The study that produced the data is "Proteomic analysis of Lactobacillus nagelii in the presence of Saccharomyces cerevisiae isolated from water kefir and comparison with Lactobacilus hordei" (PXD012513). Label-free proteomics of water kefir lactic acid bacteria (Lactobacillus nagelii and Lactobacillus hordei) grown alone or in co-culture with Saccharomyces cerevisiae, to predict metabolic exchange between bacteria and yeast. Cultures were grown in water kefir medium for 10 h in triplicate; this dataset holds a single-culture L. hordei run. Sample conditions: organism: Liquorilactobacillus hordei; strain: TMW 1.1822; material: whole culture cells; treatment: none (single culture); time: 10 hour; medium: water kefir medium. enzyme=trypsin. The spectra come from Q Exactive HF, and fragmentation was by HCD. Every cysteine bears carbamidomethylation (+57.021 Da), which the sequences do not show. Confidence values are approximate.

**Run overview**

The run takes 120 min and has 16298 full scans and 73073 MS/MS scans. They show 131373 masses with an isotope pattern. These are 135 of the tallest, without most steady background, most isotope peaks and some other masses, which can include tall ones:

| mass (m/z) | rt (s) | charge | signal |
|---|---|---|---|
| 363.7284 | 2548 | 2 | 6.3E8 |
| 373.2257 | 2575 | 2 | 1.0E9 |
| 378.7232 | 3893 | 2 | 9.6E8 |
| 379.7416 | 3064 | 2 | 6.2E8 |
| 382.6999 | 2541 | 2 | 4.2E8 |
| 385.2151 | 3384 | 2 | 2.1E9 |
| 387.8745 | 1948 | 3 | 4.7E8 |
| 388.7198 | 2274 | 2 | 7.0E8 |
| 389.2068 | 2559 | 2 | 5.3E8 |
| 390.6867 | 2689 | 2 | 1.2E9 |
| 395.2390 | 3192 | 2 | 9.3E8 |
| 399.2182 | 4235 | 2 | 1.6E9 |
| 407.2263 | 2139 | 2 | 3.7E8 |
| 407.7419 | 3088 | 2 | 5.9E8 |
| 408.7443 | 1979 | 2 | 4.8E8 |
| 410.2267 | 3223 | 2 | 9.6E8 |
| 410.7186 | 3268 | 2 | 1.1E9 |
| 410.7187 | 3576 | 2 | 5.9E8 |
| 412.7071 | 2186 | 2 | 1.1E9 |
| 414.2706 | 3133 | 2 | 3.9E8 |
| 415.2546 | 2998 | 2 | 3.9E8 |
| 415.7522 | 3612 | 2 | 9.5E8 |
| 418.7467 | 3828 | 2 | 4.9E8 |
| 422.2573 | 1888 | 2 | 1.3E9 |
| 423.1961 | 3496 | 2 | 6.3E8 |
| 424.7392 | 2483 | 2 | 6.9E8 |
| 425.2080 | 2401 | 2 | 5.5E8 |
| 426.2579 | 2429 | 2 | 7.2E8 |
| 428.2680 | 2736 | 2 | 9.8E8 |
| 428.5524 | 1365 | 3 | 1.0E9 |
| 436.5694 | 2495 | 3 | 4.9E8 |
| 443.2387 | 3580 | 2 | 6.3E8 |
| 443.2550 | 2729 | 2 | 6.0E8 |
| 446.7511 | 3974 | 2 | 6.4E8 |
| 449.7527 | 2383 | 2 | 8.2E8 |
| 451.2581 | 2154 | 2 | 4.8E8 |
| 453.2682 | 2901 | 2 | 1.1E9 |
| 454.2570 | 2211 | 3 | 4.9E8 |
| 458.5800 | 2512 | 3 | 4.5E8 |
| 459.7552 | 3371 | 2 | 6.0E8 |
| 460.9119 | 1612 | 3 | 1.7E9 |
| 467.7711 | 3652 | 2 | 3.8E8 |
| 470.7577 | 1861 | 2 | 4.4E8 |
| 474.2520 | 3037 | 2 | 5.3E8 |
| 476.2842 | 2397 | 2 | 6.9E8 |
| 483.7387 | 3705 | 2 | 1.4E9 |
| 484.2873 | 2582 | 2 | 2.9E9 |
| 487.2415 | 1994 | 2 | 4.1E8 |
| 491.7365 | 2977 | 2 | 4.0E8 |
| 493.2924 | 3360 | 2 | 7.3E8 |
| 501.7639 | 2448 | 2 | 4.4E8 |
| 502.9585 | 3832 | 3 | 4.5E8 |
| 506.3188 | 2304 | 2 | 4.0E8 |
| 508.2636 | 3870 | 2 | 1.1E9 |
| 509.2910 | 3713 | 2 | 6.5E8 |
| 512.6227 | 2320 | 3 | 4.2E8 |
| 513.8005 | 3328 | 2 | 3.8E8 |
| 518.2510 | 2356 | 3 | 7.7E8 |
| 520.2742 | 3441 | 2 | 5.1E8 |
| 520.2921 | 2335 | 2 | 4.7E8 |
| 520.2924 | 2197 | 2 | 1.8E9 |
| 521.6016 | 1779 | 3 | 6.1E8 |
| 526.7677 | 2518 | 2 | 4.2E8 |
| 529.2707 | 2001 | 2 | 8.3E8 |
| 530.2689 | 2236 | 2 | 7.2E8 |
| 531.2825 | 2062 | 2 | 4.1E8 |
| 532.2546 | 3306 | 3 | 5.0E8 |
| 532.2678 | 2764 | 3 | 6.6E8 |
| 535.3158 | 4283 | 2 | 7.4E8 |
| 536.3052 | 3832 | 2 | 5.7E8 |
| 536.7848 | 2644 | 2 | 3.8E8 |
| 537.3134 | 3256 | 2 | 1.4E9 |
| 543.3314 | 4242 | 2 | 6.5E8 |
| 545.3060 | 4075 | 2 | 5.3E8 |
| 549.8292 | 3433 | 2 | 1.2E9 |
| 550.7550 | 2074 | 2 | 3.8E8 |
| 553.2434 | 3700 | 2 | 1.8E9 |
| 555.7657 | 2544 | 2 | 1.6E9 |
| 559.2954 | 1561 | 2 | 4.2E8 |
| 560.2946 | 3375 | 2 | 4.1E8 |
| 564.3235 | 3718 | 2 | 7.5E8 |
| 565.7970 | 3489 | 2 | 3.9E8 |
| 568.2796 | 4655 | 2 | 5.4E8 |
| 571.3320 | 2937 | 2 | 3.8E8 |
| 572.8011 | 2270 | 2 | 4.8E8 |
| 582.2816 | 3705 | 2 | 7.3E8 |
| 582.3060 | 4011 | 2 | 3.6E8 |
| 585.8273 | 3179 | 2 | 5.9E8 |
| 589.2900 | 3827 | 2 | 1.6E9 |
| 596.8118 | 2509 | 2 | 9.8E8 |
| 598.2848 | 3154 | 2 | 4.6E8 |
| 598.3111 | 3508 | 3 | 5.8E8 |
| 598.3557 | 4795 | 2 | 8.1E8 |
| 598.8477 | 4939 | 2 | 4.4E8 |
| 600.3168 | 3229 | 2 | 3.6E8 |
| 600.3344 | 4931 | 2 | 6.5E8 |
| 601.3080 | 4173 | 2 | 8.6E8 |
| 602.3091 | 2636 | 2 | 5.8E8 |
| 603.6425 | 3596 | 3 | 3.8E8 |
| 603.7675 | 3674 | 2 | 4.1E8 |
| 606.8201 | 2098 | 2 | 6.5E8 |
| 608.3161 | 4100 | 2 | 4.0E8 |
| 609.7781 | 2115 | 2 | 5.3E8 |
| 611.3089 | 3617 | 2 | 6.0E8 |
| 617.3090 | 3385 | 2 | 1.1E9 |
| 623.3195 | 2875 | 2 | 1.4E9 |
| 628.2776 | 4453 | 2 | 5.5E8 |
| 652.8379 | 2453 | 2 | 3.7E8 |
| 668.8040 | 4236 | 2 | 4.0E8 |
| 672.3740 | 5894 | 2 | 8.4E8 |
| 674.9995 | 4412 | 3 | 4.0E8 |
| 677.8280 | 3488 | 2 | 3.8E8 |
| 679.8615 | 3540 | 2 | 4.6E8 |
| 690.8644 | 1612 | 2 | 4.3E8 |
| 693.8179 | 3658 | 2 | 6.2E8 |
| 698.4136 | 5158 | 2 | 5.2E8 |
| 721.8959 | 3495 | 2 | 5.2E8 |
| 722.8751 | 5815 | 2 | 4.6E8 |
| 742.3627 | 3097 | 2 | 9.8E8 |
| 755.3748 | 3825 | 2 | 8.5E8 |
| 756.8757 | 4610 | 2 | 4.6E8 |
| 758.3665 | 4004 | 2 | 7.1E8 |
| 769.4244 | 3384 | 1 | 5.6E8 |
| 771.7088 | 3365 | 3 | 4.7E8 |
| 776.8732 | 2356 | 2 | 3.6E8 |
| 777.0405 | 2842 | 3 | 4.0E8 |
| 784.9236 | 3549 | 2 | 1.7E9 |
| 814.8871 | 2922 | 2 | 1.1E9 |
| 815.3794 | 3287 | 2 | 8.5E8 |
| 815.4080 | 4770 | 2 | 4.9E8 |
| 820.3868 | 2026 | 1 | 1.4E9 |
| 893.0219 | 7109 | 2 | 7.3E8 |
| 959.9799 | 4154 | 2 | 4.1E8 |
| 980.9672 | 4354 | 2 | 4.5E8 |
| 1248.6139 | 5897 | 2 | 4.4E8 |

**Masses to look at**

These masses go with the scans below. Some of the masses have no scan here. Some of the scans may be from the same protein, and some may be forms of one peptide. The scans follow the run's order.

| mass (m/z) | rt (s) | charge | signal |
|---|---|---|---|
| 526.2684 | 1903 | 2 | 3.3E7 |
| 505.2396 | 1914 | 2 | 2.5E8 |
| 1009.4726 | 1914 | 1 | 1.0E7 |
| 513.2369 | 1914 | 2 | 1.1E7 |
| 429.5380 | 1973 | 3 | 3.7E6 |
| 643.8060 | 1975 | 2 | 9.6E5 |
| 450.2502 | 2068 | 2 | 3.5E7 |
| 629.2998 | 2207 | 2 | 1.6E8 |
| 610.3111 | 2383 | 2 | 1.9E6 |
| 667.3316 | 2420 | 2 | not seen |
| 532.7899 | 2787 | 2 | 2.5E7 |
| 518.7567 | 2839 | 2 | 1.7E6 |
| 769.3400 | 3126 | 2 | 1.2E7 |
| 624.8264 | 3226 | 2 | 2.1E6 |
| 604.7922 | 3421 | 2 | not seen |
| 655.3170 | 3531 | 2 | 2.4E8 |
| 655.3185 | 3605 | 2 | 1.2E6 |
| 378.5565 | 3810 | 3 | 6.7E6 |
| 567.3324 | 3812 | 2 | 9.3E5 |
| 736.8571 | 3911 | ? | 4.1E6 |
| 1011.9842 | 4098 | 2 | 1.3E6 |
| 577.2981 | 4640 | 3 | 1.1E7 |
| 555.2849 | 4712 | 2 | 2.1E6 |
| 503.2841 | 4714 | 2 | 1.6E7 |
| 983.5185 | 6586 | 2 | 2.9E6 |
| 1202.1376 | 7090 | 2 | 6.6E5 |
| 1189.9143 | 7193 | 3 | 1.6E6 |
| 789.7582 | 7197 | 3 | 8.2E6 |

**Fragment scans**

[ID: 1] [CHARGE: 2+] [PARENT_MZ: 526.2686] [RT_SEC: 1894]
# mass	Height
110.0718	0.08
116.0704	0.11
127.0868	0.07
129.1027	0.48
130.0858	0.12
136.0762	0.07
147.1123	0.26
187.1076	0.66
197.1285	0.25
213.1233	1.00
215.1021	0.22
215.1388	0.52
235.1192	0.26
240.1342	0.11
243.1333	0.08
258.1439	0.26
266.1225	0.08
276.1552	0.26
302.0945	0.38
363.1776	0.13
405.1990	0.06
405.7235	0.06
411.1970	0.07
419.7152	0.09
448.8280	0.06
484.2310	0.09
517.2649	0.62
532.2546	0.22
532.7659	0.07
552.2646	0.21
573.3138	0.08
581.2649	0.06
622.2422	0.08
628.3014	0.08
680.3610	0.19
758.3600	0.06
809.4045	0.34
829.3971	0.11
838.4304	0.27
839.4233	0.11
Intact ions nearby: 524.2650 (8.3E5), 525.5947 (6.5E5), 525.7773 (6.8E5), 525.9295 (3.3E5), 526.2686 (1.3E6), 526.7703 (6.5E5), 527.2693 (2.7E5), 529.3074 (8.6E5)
Leading candidate: EIEKFEEK (99%)
Fragment assignments:
m/z 147.1123: y1
m/z 276.1552: y2
m/z 405.1990: y3
m/z 552.2646: y4
m/z 680.3610: y5
m/z 809.4045: y6
m/z 243.1333: b2
m/z 129.1027: y1-H2O
m/z 130.0858: y1-NH3
m/z 258.1439: y2-H2O
m/z 215.1388: a2
m/z 517.2649: p-H2O++

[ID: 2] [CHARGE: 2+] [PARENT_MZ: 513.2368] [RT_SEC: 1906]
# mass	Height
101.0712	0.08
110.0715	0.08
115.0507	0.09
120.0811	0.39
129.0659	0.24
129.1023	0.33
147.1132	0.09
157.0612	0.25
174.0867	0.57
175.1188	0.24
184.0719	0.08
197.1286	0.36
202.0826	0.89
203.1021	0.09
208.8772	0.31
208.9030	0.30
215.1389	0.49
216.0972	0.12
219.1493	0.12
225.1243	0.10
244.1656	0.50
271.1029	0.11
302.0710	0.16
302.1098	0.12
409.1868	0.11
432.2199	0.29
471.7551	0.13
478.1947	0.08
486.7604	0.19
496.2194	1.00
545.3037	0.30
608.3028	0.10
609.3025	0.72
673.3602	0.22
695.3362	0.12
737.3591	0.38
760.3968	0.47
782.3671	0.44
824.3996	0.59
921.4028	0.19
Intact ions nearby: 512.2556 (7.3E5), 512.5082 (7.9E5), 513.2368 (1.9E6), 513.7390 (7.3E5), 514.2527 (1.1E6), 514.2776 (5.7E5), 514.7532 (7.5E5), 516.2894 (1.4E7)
Leading candidate: NSSQLSSM(+15.99)R (99%)
Fragment assignments:
m/z 175.1188: y1
m/z 409.1868: y3
m/z 496.2194: y4
m/z 609.3025: y5
m/z 737.3591: y6
m/z 824.3996: y7
m/z 202.0826: b2
m/z 432.2199: y4-CH4SO
m/z 545.3037: y5-CH4SO
m/z 673.3602: y6-CH4SO
m/z 760.3968: y7-CH4SO
m/z 184.0719: b2-H2O
m/z 271.1029: b3-H2O
m/z 174.0867: a2
m/z 216.0972: internal SQ
m/z 101.0712: imm. Q

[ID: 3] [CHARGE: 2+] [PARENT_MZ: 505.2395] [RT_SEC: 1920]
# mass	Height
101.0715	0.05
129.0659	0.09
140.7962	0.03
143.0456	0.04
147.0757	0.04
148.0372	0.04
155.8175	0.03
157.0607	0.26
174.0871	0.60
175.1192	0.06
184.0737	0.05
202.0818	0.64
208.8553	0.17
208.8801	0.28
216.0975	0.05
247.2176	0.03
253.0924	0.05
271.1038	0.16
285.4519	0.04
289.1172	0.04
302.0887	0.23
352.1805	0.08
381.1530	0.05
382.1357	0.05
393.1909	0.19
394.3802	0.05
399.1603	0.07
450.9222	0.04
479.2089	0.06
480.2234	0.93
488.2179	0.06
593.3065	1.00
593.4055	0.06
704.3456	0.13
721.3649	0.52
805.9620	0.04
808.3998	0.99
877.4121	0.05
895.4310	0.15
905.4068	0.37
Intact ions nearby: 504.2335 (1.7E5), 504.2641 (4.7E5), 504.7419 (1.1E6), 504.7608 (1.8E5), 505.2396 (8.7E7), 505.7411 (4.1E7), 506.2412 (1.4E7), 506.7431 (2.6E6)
Relative to scan 2, this peptide measures about 15.99 Da lighter. Recurring here: scan 2's b2 and y1. Moved by the same mass: that scan's y3 to 393.1909, y4 to 480.2234, y5 to 593.3065, y6 to 721.3649, y7 to 808.3998.
Leading candidate: NSSQLSSMR (98%)
Fragment assignments:
m/z 175.1192: y1
m/z 393.1909: y3
m/z 480.2234: y4
m/z 593.3065: y5
m/z 721.3649: y6
m/z 808.3998: y7
m/z 895.4310: y8
m/z 202.0818: b2
m/z 289.1172: b3
m/z 704.3456: y6-NH3
m/z 352.1805: y6-H2O++
m/z 877.4121: y8-H2O
m/z 184.0737: b2-H2O
m/z 271.1038: b3-H2O
m/z 399.1603: b4-H2O
m/z 174.0871: a2
m/z 216.0975: internal SQ
m/z 101.0715: imm. Q

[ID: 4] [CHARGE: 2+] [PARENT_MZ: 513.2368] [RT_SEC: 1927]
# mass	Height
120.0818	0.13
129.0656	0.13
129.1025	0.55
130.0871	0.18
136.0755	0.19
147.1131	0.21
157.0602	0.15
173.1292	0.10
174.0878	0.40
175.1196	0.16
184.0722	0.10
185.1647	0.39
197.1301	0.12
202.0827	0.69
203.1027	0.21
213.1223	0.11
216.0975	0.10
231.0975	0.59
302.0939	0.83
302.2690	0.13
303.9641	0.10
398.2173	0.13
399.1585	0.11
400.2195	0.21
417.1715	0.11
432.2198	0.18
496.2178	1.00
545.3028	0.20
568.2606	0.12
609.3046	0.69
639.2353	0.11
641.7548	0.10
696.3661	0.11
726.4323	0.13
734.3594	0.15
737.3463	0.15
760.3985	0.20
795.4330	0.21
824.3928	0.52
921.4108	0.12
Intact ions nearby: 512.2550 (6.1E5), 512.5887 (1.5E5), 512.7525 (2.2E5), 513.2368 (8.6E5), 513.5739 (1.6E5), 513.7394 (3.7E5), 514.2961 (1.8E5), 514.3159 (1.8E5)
Same precursor as scan 2 and at about the same time. Shared peaks include scan 2's b2, y1, y4, y5 and y7.
Leading candidate: NSSQLSSM(+15.99)R (98%)
Fragment assignments:
m/z 175.1196: y1
m/z 496.2178: y4
m/z 609.3046: y5
m/z 824.3928: y7
m/z 202.0827: b2
m/z 417.1715: b4
m/z 432.2198: y4-CH4SO
m/z 545.3028: y5-CH4SO
m/z 760.3985: y7-CH4SO
m/z 184.0722: b2-H2O
m/z 399.1585: b4-H2O
m/z 174.0878: a2

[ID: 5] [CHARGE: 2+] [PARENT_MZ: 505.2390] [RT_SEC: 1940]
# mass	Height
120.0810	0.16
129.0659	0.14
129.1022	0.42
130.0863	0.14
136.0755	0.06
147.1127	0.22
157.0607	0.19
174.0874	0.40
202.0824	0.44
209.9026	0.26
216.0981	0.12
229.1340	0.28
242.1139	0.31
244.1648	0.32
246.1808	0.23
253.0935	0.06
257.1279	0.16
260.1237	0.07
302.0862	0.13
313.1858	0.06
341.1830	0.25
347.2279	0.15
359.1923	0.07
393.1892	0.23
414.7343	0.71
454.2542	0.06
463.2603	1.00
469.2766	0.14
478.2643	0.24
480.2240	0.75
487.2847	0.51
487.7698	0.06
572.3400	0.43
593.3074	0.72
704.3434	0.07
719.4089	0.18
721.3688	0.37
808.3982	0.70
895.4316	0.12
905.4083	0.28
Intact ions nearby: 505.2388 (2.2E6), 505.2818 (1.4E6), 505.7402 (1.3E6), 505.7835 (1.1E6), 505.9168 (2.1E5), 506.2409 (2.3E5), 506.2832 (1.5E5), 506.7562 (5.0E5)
Same precursor as scan 3 and at about the same time. Shared peaks include scan 3's b2, y3, y4, y5, y6, y7 and y8.
Leading candidate: NSSQLSSMR (98%)
Fragment assignments:
m/z 393.1892: y3
m/z 480.2240: y4
m/z 593.3074: y5
m/z 721.3688: y6
m/z 808.3982: y7
m/z 895.4316: y8
m/z 202.0824: b2
m/z 704.3434: y6-NH3
m/z 174.0874: a2

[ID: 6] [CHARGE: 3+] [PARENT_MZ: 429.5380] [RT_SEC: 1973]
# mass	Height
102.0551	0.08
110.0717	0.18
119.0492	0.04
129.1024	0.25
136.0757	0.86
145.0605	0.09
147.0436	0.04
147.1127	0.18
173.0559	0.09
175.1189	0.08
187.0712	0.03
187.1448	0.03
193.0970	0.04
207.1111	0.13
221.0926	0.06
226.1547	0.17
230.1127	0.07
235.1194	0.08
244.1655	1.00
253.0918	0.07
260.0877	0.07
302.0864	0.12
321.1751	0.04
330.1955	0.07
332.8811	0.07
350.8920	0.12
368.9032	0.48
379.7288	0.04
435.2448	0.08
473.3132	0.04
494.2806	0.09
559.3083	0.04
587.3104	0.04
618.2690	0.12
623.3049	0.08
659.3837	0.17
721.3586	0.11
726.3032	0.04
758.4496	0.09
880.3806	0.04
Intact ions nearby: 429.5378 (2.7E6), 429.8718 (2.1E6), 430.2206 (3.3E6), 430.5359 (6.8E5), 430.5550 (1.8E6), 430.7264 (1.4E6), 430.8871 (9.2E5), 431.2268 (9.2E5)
Leading candidate: YGPHTLSGDDPK (90%)
Fragment assignments:
m/z 147.1127: y1
m/z 244.1655: y2
m/z 618.2690: y6
m/z 221.0926: b2
m/z 129.1024: y1-H2O
m/z 226.1547: y2-H2O
m/z 193.0970: a2
m/z 145.0605: internal SG
m/z 173.0559: internal GD
m/z 235.1194: internal PH
m/z 260.0877: internal SGD
m/z 110.0717: imm. H
m/z 136.0757: imm. Y

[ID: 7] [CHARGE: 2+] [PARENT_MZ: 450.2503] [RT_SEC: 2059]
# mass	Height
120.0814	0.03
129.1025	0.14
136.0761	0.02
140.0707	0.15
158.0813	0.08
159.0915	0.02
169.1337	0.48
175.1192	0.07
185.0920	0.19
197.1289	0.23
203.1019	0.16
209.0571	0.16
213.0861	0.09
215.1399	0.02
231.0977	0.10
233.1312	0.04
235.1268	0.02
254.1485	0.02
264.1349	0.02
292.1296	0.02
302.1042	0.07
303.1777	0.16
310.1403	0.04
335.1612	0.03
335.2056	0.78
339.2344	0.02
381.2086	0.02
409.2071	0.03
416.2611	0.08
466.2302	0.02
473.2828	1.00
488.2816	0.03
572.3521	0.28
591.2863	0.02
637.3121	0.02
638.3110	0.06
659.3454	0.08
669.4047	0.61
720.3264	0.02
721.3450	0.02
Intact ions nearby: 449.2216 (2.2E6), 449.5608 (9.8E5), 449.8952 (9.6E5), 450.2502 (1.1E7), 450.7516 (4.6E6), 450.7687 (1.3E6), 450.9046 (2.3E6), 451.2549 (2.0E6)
Leading candidate: ETPVGIQR (99%)
Fragment assignments:
m/z 175.1192: y1
m/z 303.1777: y2
m/z 416.2611: y3
m/z 473.2828: y4
m/z 572.3521: y5
m/z 669.4047: y6
m/z 335.2056: y6++
m/z 231.0977: b2
m/z 213.0861: b2-H2O
m/z 310.1403: b3-H2O
m/z 409.2071: b4-H2O
m/z 466.2302: b5-H2O
m/z 203.1019: a2
m/z 169.1337: internal PV-CO
m/z 197.1289: internal PV
m/z 254.1485: internal PVG

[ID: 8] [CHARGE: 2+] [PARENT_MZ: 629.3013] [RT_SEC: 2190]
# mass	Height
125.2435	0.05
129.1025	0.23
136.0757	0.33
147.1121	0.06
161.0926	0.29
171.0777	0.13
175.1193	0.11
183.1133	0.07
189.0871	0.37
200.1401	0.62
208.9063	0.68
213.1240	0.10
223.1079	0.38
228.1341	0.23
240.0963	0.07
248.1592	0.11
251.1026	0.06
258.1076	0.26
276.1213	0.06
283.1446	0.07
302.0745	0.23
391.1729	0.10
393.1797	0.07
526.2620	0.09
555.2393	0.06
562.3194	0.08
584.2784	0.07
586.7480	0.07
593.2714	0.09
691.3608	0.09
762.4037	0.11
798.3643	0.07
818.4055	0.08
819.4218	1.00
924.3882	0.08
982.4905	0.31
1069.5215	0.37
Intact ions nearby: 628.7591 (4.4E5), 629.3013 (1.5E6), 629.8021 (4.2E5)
Leading candidate: TSSYGAESNLTK (99%)
Fragment assignments:
m/z 147.1121: y1
m/z 248.1592: y2
m/z 562.3194: y5
m/z 691.3608: y6
m/z 762.4037: y7
m/z 819.4218: y8
m/z 982.4905: y9
m/z 1069.5215: y10
m/z 189.0871: b2
m/z 276.1213: b3
m/z 129.1025: y1-H2O
m/z 526.2620: y10-H2O++
m/z 171.0777: b2-H2O
m/z 258.1076: b3-H2O
m/z 161.0926: a2
m/z 200.1401: internal NL-CO
m/z 223.1079: internal SY-CO
m/z 228.1341: internal NL
m/z 251.1026: internal SY
m/z 136.0757: imm. Y

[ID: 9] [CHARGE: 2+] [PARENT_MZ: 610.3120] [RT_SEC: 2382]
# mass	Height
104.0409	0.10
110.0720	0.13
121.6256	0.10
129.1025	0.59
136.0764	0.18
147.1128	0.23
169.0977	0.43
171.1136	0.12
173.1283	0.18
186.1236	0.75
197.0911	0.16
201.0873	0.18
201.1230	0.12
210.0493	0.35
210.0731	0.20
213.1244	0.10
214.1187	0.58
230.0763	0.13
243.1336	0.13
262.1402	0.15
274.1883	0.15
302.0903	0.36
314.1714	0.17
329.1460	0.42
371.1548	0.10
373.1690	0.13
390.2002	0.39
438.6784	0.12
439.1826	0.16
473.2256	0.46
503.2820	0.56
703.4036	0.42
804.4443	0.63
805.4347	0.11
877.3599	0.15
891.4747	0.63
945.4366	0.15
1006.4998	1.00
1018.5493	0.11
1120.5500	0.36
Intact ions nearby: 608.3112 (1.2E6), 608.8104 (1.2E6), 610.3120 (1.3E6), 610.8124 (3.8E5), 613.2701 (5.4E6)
Leading candidate: VNDSTTVLQDK (99%)
Fragment assignments:
m/z 147.1128: y1
m/z 262.1402: y2
m/z 390.2002: y3
m/z 503.2820: y4
m/z 703.4036: y6
m/z 804.4443: y7
m/z 891.4747: y8
m/z 1006.4998: y9
m/z 1120.5500: y10
m/z 214.1187: b2
m/z 329.1460: b3
m/z 129.1025: y1-H2O
m/z 373.1690: y3-NH3
m/z 197.0911: b2-NH3
m/z 186.1236: a2
m/z 173.1283: internal TV-CO
m/z 201.1230: internal TV
m/z 230.0763: internal ND

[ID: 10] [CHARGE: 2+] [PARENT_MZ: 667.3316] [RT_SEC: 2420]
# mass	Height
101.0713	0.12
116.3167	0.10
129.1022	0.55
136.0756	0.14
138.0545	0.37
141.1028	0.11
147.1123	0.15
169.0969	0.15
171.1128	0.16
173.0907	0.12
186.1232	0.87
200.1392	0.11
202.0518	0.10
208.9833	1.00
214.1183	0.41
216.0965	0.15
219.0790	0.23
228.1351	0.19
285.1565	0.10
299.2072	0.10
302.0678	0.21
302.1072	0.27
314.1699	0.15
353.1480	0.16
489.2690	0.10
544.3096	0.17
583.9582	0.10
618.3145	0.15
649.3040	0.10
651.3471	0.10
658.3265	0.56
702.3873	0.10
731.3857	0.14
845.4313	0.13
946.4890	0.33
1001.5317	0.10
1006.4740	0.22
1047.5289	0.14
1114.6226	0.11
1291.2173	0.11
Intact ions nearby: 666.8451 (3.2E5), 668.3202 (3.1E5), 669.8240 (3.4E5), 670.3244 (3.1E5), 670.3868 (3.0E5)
Leading candidate: QSATTNIENVEK (99%)
Fragment assignments:
m/z 147.1123: y1
m/z 489.2690: y4
m/z 618.3145: y5
m/z 731.3857: y6
m/z 845.4313: y7
m/z 946.4890: y8
m/z 1047.5289: y9
m/z 216.0965: b2
m/z 129.1022: y1-H2O
m/z 101.0713: a1
m/z 658.3265: p-H2O++

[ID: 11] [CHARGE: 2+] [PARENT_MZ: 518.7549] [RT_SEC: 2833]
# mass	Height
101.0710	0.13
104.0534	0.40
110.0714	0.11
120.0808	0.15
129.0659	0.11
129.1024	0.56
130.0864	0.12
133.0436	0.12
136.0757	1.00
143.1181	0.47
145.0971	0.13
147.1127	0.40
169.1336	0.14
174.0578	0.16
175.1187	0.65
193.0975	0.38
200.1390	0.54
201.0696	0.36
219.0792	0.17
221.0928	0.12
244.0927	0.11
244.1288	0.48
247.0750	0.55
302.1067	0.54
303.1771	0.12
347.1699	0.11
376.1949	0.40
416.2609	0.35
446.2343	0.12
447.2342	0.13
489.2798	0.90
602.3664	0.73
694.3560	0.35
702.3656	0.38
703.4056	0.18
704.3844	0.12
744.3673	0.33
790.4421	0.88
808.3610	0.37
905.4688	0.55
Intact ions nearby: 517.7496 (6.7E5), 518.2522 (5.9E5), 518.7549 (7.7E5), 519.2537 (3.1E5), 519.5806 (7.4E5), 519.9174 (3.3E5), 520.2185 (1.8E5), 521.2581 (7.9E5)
Leading candidate: MDSTLINSR (90%)
Fragment assignments:
m/z 175.1187: y1
m/z 376.1949: y3
m/z 489.2798: y4
m/z 602.3664: y5
m/z 703.4056: y6
m/z 790.4421: y7
m/z 905.4688: y8
m/z 247.0750: b2
m/z 219.0792: a2
m/z 104.0534: imm. M

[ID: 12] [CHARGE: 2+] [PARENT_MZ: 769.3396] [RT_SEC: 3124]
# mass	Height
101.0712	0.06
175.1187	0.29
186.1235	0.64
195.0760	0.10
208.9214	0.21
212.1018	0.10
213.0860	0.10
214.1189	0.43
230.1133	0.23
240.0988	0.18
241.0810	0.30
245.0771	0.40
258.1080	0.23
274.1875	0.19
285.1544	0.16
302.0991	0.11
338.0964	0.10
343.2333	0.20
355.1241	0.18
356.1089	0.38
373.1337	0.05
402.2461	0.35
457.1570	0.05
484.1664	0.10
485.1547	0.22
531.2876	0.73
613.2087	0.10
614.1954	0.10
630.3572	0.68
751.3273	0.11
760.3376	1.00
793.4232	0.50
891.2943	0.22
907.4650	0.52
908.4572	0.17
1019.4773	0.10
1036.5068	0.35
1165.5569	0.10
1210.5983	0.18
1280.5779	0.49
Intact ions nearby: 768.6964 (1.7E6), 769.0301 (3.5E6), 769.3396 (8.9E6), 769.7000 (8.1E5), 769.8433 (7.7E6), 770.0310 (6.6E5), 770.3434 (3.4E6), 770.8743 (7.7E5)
Leading candidate: QEDEENYVEQVR (99%)
Fragment assignments:
m/z 175.1187: y1
m/z 274.1875: y2
m/z 402.2461: y3
m/z 531.2876: y4
m/z 630.3572: y5
m/z 793.4232: y6
m/z 907.4650: y7
m/z 1036.5068: y8
m/z 1165.5569: y9
m/z 1280.5779: y10
m/z 258.1080: b2
m/z 373.1337: b3
m/z 1019.4773: y8-NH3
m/z 240.0988: b2-H2O
m/z 241.0810: b2-NH3
m/z 355.1241: b3-H2O
m/z 356.1089: b3-NH3
m/z 484.1664: b4-H2O
m/z 485.1547: b4-NH3
m/z 613.2087: b5-H2O
m/z 614.1954: b5-NH3
m/z 891.2943: b7-NH3
m/z 101.0712: a1
m/z 230.1133: a2
m/z 760.3376: p-H2O++
m/z 245.0771: internal ED

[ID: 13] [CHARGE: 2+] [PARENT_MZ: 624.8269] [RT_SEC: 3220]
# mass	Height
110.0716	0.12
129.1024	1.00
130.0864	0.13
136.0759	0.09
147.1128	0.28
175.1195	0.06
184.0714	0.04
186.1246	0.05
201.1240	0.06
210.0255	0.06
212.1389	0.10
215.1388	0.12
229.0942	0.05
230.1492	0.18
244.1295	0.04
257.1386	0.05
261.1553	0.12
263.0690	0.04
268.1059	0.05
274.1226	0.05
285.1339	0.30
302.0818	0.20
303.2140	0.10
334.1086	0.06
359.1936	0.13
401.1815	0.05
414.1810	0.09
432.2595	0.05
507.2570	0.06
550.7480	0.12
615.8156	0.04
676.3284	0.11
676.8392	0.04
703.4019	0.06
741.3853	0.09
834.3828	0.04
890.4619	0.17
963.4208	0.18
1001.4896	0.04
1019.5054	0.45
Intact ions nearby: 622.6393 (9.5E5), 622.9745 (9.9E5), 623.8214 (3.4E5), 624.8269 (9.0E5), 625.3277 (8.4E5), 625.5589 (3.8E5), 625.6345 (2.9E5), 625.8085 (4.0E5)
Leading candidate: TKETDELWVK (90%)
Fragment assignments:
m/z 147.1128: y1
m/z 432.2595: y3
m/z 890.4619: y7
m/z 1019.5054: y8
m/z 230.1492: b2
m/z 359.1936: b3
m/z 129.1024: y1-H2O
m/z 130.0864: y1-NH3
m/z 1001.4896: y8-H2O
m/z 212.1389: b2-H2O
m/z 615.8156: p-H2O++

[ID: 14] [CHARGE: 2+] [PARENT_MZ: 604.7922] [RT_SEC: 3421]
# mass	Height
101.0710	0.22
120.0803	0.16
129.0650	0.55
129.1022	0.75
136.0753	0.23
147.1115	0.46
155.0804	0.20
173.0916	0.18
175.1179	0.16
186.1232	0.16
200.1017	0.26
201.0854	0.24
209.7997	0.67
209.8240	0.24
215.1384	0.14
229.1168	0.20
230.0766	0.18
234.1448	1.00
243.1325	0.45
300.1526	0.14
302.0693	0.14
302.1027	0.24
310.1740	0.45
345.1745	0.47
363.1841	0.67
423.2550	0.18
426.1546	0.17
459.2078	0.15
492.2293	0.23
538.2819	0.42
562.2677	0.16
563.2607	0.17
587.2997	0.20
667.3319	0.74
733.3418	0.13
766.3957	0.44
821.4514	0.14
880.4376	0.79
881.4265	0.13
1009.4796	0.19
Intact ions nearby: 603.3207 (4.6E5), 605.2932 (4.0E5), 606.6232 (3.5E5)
Leading candidate: AGAENVEDLYK (99%)
Fragment assignments:
m/z 147.1115: y1
m/z 310.1740: y2
m/z 423.2550: y3
m/z 538.2819: y4
m/z 667.3319: y5
m/z 766.3957: y6
m/z 880.4376: y7
m/z 1009.4796: y8
m/z 129.0650: b2
m/z 200.1017: b3
m/z 129.1022: y1-H2O
m/z 426.1546: b5-NH3
m/z 101.0710: a2
m/z 136.0753: imm. Y

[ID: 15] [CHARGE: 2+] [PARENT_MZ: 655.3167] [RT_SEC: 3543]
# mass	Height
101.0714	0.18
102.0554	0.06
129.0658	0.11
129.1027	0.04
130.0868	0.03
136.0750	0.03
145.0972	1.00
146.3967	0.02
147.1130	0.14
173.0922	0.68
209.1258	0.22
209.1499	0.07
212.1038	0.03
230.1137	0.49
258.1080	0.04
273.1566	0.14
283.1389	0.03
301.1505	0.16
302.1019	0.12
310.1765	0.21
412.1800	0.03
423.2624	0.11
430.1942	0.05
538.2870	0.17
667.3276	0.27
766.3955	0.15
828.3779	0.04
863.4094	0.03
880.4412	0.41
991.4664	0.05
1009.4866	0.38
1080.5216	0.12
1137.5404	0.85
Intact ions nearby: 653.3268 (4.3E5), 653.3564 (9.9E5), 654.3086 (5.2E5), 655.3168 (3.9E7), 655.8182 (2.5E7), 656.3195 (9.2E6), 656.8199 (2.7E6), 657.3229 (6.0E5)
Relative to scan 14, this peptide measures about 101.05 Da heavier. The peaks in common include that scan's y1, y2, y3, y4, y5, y6, y7 and y8. Moved by the same mass: scan 14's b2 to 230.1137 (b3 here), b3 to 301.1505 (b4 here).
Leading candidate: TAGAENVEDLYK (99%)
Fragment assignments:
m/z 147.1130: y1
m/z 310.1765: y2
m/z 423.2624: y3
m/z 538.2870: y4
m/z 667.3276: y5
m/z 766.3955: y6
m/z 880.4412: y7
m/z 1009.4866: y8
m/z 1080.5216: y9
m/z 1137.5404: y10
m/z 173.0922: b2
m/z 230.1137: b3
m/z 301.1505: b4
m/z 430.1942: b5
m/z 129.1027: y1-H2O
m/z 130.0868: y1-NH3
m/z 863.4094: y7-NH3
m/z 991.4664: y8-H2O
m/z 212.1038: b3-H2O
m/z 283.1389: b4-H2O
m/z 412.1800: b5-H2O
m/z 145.0972: a2
m/z 273.1566: a4
m/z 101.0714: internal AG-CO
m/z 129.0658: internal AG
m/z 258.1080: internal GAE
m/z 102.0554: imm. E
m/z 136.0750: imm. Y

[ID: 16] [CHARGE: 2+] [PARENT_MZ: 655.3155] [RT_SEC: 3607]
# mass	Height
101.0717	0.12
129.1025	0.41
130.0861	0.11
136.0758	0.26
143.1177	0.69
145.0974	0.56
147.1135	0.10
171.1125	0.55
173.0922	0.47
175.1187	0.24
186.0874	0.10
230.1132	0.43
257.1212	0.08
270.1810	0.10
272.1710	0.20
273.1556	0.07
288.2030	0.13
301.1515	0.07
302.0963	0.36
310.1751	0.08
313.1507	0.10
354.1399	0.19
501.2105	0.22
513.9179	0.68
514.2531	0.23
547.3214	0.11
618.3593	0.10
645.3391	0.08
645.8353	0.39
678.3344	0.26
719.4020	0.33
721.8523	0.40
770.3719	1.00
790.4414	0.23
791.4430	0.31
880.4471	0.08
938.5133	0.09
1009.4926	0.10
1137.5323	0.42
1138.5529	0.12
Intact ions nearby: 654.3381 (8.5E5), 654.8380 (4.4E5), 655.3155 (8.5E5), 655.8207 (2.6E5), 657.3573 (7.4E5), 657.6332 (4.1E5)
The same precursor as scan 15. The peaks in common include scan 15's b2, b3, b4, y1, y2, y7, y8 and y10.
Leading candidate: TAGAENVEDLYK (99%)
Fragment assignments:
m/z 147.1135: y1
m/z 310.1751: y2
m/z 880.4471: y7
m/z 1009.4926: y8
m/z 1137.5323: y10
m/z 173.0922: b2
m/z 230.1132: b3
m/z 301.1515: b4
m/z 129.1025: y1-H2O
m/z 130.0861: y1-NH3
m/z 145.0974: a2
m/z 273.1556: a4
m/z 136.0758: imm. Y

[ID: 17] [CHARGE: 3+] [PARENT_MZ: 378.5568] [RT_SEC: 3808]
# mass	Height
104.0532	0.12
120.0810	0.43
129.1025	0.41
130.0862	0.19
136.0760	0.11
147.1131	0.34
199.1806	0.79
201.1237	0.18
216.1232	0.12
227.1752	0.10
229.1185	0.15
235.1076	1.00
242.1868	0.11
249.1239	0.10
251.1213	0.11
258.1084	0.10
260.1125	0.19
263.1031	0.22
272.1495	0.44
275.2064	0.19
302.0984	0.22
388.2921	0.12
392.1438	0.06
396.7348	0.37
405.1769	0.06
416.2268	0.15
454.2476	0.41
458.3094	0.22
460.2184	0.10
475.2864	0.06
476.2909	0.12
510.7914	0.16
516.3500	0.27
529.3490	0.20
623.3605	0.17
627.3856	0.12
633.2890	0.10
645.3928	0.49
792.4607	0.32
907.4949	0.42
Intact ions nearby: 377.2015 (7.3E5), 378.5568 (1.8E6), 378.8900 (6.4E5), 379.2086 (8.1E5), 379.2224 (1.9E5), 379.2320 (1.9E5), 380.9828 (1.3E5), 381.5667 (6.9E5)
Leading candidate: IIDFEQLKK (99%)
Fragment assignments:
m/z 147.1131: y1
m/z 275.2064: y2
m/z 388.2921: y3
m/z 516.3500: y4
m/z 645.3928: y5
m/z 792.4607: y6
m/z 396.7348: y6++
m/z 907.4949: y7
m/z 454.2476: y7++
m/z 510.7914: y8++
m/z 227.1752: b2
m/z 129.1025: y1-H2O
m/z 130.0862: y1-NH3
m/z 627.3856: y5-H2O
m/z 199.1806: a2
m/z 201.1237: internal ID-CO
m/z 229.1185: internal ID
m/z 235.1076: internal DF-CO
m/z 242.1868: internal LK
m/z 258.1084: internal EQ
m/z 263.1031: internal DF
m/z 392.1438: internal DFE
m/z 405.1769: internal FEQ
m/z 120.0810: imm. F

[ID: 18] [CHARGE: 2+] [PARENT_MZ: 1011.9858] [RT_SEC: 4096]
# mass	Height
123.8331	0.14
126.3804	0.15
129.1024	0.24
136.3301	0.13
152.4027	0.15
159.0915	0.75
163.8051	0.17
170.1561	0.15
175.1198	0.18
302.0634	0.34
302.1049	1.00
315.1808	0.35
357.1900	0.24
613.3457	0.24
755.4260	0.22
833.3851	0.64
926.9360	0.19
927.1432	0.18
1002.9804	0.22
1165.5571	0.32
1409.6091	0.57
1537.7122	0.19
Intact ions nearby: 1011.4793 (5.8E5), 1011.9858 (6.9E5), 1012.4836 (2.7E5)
Leading candidate: GLWKQEDEENYVEQVR via the M+1 peak (80%)
Fragment assignments:
m/z 175.1198: y1
m/z 1165.5571: y9
m/z 1409.6091: y11
m/z 833.3851: y13++
m/z 357.1900: b3
m/z 613.3457: b5
m/z 1002.9804: p-NH3++
m/z 315.1808: internal WK
m/z 159.0915: imm. W

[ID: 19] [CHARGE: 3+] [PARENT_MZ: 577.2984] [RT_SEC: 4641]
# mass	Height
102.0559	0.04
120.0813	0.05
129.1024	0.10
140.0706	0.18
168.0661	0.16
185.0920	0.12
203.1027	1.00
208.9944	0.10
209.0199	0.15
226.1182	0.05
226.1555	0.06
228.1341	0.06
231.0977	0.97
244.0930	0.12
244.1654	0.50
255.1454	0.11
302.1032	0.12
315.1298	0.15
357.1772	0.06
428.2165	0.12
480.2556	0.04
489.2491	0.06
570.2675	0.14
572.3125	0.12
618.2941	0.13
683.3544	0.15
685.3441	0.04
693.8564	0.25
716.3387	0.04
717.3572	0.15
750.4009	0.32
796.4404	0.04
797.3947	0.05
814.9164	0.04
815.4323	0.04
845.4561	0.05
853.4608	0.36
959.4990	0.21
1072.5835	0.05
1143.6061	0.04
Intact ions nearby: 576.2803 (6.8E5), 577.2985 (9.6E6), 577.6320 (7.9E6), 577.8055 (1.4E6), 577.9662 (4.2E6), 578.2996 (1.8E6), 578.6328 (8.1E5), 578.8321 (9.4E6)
Leading candidate: TEINEAINKVENMPK (99%)
Fragment assignments:
m/z 244.1654: y2
m/z 489.2491: y4
m/z 618.2941: y5
m/z 717.3572: y6
m/z 845.4561: y7
m/z 959.4990: y8
m/z 480.2556: y8++
m/z 1072.5835: y9
m/z 572.3125: y10++
m/z 693.8564: y12++
m/z 750.4009: y13++
m/z 814.9164: y14++
m/z 231.0977: b2
m/z 129.1024: y1-H2O
m/z 226.1555: y2-H2O
m/z 685.3441: y12-NH3++
m/z 203.1027: a2
m/z 228.1341: internal IN
m/z 244.0930: internal NE
m/z 315.1298: internal NEA
m/z 357.1772: internal EIN
m/z 428.2165: internal INEA
m/z 102.0559: imm. E

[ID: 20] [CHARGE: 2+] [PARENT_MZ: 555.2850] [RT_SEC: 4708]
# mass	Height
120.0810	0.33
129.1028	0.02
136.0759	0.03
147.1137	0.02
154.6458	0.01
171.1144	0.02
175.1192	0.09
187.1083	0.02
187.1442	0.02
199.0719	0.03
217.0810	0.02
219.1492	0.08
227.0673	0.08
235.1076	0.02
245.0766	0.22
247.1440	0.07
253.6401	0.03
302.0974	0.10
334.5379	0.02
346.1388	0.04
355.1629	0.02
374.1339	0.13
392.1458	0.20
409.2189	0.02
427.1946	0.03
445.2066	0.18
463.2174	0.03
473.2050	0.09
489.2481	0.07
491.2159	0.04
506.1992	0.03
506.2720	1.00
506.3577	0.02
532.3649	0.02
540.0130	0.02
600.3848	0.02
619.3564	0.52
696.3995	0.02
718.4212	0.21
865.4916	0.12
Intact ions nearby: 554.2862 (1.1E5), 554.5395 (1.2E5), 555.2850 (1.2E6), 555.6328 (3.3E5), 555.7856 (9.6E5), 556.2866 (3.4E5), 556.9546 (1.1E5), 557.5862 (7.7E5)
Leading candidate: EDFVLPAYR (99%)
Fragment assignments:
m/z 175.1192: y1
m/z 409.2189: y3
m/z 506.2720: y4
m/z 253.6401: y4++
m/z 619.3564: y5
m/z 718.4212: y6
m/z 865.4916: y7
m/z 245.0766: b2
m/z 392.1458: b3
m/z 491.2159: b4
m/z 489.2481: y4-NH3
m/z 227.0673: b2-H2O
m/z 374.1339: b3-H2O
m/z 473.2050: b4-H2O
m/z 217.0810: a2
m/z 463.2174: a4
m/z 219.1492: internal FV-CO
m/z 235.1076: internal AY
m/z 247.1440: internal FV
m/z 120.0810: imm. F
m/z 136.0759: imm. Y

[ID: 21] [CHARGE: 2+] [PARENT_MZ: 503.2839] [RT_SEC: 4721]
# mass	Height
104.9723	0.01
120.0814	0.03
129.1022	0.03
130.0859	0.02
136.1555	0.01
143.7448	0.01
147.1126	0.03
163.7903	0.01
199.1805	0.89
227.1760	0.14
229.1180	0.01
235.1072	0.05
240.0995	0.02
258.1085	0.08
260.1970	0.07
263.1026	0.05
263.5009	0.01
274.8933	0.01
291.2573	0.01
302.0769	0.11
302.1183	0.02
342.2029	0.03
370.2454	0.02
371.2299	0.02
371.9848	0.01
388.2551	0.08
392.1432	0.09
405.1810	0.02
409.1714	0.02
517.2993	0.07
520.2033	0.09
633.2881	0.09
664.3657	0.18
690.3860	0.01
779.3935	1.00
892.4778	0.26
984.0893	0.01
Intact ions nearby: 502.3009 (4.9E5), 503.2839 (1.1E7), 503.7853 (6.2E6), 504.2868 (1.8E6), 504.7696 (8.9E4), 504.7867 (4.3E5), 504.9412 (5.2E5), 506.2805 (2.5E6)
Relative to scan 17, the neutral mass is about 128.10 Da lighter. Recurring here: scan 17's b2 and y1. Moved by the same mass: scan 17's y3 to 260.1970 (y2 here), y4 to 388.2551 (y3 here), y5 to 517.2993 (y4 here), y6 to 664.3657 (y5 here), y7 to 779.3935 (y6 here).
Leading candidate: IIDFEQLK (99%)
Fragment assignments:
m/z 147.1126: y1
m/z 260.1970: y2
m/z 388.2551: y3
m/z 517.2993: y4
m/z 664.3657: y5
m/z 779.3935: y6
m/z 892.4778: y7
m/z 227.1760: b2
m/z 342.2029: b3
m/z 129.1022: y1-H2O
m/z 130.0859: y1-NH3
m/z 370.2454: y3-H2O
m/z 371.2299: y3-NH3
m/z 199.1805: a2
m/z 229.1180: internal ID
m/z 235.1072: internal DF-CO
m/z 240.0995: internal EQ-H2O
m/z 258.1085: internal EQ
m/z 263.1026: internal DF
m/z 392.1432: internal DFE
m/z 520.2033: internal DFEQ
m/z 120.0814: imm. F

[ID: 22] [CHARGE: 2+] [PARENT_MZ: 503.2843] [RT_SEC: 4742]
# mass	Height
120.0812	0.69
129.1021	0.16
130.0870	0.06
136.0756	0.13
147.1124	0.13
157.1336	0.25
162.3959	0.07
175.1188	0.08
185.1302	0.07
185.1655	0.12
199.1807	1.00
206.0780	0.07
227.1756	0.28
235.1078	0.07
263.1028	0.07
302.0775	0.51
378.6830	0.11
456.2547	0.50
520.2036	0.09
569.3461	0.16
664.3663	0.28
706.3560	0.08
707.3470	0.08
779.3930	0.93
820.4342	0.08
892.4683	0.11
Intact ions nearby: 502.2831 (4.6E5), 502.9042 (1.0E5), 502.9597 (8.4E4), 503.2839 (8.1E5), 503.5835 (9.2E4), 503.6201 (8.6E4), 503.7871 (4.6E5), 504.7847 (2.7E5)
Same precursor as scan 21 and at about the same time. Shared peaks include that scan's b2, y1, y5 and y6.
Leading candidate: IIDFEQLK (98%)
Fragment assignments:
m/z 147.1124: y1
m/z 664.3663: y5
m/z 779.3930: y6
m/z 227.1756: b2
m/z 129.1021: y1-H2O
m/z 130.0870: y1-NH3
m/z 199.1807: a2
m/z 235.1078: internal DF-CO
m/z 263.1028: internal DF
m/z 520.2036: internal DFEQ
m/z 120.0812: imm. F

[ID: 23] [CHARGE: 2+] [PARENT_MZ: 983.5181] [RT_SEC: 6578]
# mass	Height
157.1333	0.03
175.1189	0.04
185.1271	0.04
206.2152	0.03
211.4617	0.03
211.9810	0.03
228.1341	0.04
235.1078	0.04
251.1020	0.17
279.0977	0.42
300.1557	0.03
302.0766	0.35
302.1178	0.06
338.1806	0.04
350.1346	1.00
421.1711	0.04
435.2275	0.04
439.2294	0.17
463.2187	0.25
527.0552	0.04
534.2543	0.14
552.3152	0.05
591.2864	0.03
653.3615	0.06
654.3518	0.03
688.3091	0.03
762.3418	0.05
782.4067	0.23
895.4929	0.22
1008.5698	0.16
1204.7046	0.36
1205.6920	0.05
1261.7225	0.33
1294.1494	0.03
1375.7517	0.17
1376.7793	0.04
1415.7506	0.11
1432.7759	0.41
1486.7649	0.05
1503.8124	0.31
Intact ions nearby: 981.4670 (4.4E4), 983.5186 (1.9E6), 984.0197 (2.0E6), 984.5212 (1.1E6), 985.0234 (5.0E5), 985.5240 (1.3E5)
Leading candidate: DYALAGNGPVLIETLTYR (99%)
Fragment assignments:
m/z 175.1189: y1
m/z 338.1806: y2
m/z 439.2294: y3
m/z 552.3152: y4
m/z 653.3615: y5
m/z 782.4067: y6
m/z 895.4929: y7
m/z 1008.5698: y8
m/z 1204.7046: y10
m/z 1261.7225: y11
m/z 1375.7517: y12
m/z 1432.7759: y13
m/z 1503.8124: y14
m/z 279.0977: b2
m/z 350.1346: b3
m/z 463.2187: b4
m/z 534.2543: b5
m/z 591.2864: b6
m/z 762.3418: b8
m/z 1415.7506: y13-NH3
m/z 251.1020: a2
m/z 157.1333: internal AL-CO
m/z 185.1271: internal AL
m/z 235.1078: internal YA

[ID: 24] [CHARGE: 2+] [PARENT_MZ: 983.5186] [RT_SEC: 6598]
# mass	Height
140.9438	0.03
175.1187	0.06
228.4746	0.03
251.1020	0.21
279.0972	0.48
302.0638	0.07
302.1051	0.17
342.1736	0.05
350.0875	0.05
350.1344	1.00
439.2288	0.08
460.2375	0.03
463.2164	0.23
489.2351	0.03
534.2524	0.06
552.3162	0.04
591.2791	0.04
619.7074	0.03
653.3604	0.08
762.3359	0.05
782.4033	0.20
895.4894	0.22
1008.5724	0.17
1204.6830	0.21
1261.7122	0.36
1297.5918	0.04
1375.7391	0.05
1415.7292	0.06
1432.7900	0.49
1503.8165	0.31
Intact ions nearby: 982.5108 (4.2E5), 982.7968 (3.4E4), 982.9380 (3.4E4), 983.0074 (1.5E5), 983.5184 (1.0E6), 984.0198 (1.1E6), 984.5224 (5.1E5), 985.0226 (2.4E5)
Same precursor as scan 23 and at about the same time. Shared peaks include that scan's y6, y7, y8, y10, y11, y12, y13 and y14.
Leading candidate: DYALAGNGPVLIETLTYR (99%)
Fragment assignments:
m/z 175.1187: y1
m/z 439.2288: y3
m/z 552.3162: y4
m/z 653.3604: y5
m/z 782.4033: y6
m/z 895.4894: y7
m/z 1008.5724: y8
m/z 1204.6830: y10
m/z 1261.7122: y11
m/z 1375.7391: y12
m/z 1432.7900: y13
m/z 1503.8165: y14
m/z 279.0972: b2
m/z 350.1344: b3
m/z 463.2164: b4
m/z 534.2524: b5
m/z 591.2791: b6
m/z 762.3359: b8
m/z 251.1020: a2

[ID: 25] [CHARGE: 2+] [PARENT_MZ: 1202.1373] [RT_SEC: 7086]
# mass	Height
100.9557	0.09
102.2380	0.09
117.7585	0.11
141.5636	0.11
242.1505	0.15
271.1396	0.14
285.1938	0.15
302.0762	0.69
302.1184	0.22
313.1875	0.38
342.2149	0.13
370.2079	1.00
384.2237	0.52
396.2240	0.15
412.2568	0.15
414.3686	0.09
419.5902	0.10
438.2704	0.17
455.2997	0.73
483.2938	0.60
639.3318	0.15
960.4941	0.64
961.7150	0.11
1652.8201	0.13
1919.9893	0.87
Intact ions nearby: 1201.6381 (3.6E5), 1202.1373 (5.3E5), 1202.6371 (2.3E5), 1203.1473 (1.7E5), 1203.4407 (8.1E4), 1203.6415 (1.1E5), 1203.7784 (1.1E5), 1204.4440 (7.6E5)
Leading candidate: AVAAGIPGIQIDGMDALAVYEVTK via the M+1 peak (90%)
Fragment assignments:
m/z 639.3318: y5
m/z 1652.8201: y15
m/z 1919.9893: y18
m/z 960.4941: y18++
m/z 242.1505: b3
m/z 313.1875: b4
m/z 370.2079: b5
m/z 483.2938: b6
m/z 285.1938: a4
m/z 342.2149: a5
m/z 455.2997: a6
m/z 396.2240: internal PGIQ
m/z 412.2568: internal GIQI

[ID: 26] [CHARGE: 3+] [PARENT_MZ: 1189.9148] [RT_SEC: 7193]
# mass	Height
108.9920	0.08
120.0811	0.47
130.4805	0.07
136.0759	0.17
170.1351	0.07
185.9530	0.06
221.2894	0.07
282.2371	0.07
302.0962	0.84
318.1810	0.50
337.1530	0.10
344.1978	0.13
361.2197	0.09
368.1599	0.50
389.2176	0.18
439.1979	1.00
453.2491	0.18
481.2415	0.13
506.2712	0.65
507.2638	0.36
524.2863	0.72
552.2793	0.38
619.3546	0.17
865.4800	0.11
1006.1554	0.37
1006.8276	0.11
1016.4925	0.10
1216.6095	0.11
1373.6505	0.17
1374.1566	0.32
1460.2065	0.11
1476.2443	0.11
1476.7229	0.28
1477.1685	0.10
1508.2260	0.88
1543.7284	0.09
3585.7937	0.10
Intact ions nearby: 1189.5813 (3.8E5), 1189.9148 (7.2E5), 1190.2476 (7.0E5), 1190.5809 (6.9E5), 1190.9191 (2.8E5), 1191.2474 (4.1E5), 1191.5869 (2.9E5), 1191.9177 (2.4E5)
Leading candidate: LGFYAPTAGEEASQIASNFVM(+15.99)EKEDFVLPAYR via the M+1 peak (90%)
Fragment assignments:
m/z 506.2712: y4
m/z 619.3546: y5
m/z 865.4800: y7
m/z 1016.4925: y17++
m/z 1373.6505: y24++
m/z 1508.2260: y27++
m/z 1543.7284: y28++
m/z 318.1810: b3
m/z 481.2415: b4
m/z 552.2793: b5
m/z 453.2491: a4
m/z 524.2863: a5
m/z 368.1599: internal GFY
m/z 439.1979: internal GFYA
m/z 120.0811: imm. F
m/z 136.0759: imm. Y
m/z 1374.1566: y24++ isotope

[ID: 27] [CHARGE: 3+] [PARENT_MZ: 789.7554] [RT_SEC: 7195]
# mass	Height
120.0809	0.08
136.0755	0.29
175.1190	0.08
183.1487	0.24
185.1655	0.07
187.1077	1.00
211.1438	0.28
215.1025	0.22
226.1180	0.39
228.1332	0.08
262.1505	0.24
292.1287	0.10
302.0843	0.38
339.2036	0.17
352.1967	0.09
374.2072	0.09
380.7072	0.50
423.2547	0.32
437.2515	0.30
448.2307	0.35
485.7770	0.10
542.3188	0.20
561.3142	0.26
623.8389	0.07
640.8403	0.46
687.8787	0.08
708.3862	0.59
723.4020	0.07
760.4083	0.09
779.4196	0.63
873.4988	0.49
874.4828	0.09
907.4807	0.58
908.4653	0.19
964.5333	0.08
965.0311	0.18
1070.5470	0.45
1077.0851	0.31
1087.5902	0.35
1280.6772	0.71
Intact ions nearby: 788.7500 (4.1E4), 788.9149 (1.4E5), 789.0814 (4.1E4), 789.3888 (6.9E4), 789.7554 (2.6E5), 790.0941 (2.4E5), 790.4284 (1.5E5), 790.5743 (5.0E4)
Leading candidate: DVPQLVQHGLPLYQAFLWSR (99%)
Fragment assignments:
m/z 175.1190: y1
m/z 262.1505: y2
m/z 448.2307: y3
m/z 561.3142: y4
m/z 708.3862: y5
m/z 779.4196: y6
m/z 907.4807: y7
m/z 1070.5470: y8
m/z 1280.6772: y10
m/z 640.8403: y10++
m/z 964.5333: y16++
m/z 1077.0851: y18++
m/z 215.1025: b2
m/z 1087.5902: b10
m/z 187.1077: a2
m/z 183.1487: internal LP-CO
m/z 211.1438: internal LP
m/z 226.1180: internal PQ
m/z 228.1332: internal VQ
m/z 292.1287: internal YQ
m/z 339.2036: internal PQL
m/z 374.2072: internal PLY
m/z 120.0809: imm. F
m/z 136.0755: imm. Y
m/z 965.0311: y16++ isotope

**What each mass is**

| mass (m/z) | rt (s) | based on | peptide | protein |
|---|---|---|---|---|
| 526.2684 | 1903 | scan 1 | EIEKFEEK | Pyruvate dehydrogenase E1 component subunit alpha (A0A3S6QLM5) |
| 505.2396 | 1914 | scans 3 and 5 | NSSQLSSMR | rpsT |
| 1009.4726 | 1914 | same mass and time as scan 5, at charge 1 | NSSQLSSMR | rpsT |
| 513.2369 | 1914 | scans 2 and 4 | NSSQLSSM(+15.99)R | rpsT |
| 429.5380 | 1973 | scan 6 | YGPHTLSGDDPK | Pyruvate dehydrogenase E1 component subunit alpha (A0A3S6QLM5) |
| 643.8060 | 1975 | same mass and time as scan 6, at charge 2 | YGPHTLSGDDPK | Pyruvate dehydrogenase E1 component subunit alpha (A0A3S6QLM5) |
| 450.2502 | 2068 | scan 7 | ETPVGIQR | Pyruvate dehydrogenase E1 component subunit alpha (A0A3S6QLM5) |
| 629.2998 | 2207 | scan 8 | TSSYGAESNLTK | Flagellar hook-length control protein-like C-terminal domain-containing protein (A0A3Q8CDB5) |
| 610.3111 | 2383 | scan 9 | VNDSTTVLQDK | Flagellar hook-length control protein-like C-terminal domain-containing protein (A0A3Q8CDB5) |
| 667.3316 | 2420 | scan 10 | QSATTNIENVEK | Flagellar hook-length control protein-like C-terminal domain-containing protein (A0A3Q8CDB5) |
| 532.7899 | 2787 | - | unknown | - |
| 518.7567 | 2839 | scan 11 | MDSTLINSR | Flagellar hook-length control protein-like C-terminal domain-containing protein (A0A3Q8CDB5) |
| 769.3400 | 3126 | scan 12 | QEDEENYVEQVR | Pyruvate dehydrogenase E1 component subunit alpha (A0A3S6QLM5) |
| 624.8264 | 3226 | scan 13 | TKETDELWVK | Pyruvate dehydrogenase E1 component subunit alpha (A0A3S6QLM5) |
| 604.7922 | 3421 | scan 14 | AGAENVEDLYK | rpsT |
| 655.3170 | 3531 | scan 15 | TAGAENVEDLYK | rpsT |
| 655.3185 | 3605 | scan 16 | TAGAENVEDLYK | rpsT |
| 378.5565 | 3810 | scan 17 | IIDFEQLKK | Pyruvate dehydrogenase E1 component subunit alpha (A0A3S6QLM5) |
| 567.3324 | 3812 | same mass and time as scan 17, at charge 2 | IIDFEQLKK | Pyruvate dehydrogenase E1 component subunit alpha (A0A3S6QLM5) |
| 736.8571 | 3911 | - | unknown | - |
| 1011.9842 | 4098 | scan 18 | GLWKQEDEENYVEQVR via the M+1 peak (uncertain) | Pyruvate dehydrogenase E1 component subunit alpha (A0A3S6QLM5), if the peptide is right |
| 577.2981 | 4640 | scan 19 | TEINEAINKVENMPK | Pyruvate dehydrogenase E1 component subunit alpha (A0A3S6QLM5) |
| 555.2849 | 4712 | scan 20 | EDFVLPAYR | Pyruvate dehydrogenase E1 component subunit alpha (A0A3S6QLM5) |
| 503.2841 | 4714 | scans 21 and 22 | IIDFEQLK | Pyruvate dehydrogenase E1 component subunit alpha (A0A3S6QLM5) |
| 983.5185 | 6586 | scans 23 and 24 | DYALAGNGPVLIETLTYR | Pyruvate dehydrogenase E1 component subunit alpha (A0A3S6QLM5) |
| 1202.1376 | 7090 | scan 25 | AVAAGIPGIQIDGMDALAVYEVTK via the M+1 peak | Pyruvate dehydrogenase E1 component subunit alpha (A0A3S6QLM5) |
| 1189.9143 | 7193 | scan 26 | LGFYAPTAGEEASQIASNFVM(+15.99)EKEDFVLPAYR via the M+1 peak | Pyruvate dehydrogenase E1 component subunit alpha (A0A3S6QLM5) |
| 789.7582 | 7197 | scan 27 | DVPQLVQHGLPLYQAFLWSR | Pyruvate dehydrogenase E1 component subunit alpha (A0A3S6QLM5) |

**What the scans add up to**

- Scans 1, 6, 7, 12, 13, 17, 19, 20, 21, 22, 23, 24, 25, 26 and 27: 13 peptides of Pyruvate dehydrogenase E1 component subunit alpha (BSQ49_00265, A0A3S6QLM5, Liquorilactobacillus hordei). These scans cover residues 5-13, 70-121, 221-244, 248-277, 281-290, 309-335 and 348-363 of its 366 residues. Scan 18 may belong here too.
- Scans 2, 3, 4, 5, 14, 15 and 16: 3 peptides of Small ribosomal subunit protein bS20 (rpsT, A0A3Q8CT14, Liquorilactobacillus hordei). These scans cover residues 21-29 and 40-51 of its 84 residues.
- Scans 8, 9, 10 and 11: 4 peptides of Flagellar hook-length control protein-like C-terminal domain-containing protein (BSQ49_10990, A0A3Q8CDB5, Liquorilactobacillus hordei). These scans cover residues 1-33 and 336-346 of its 495 residues.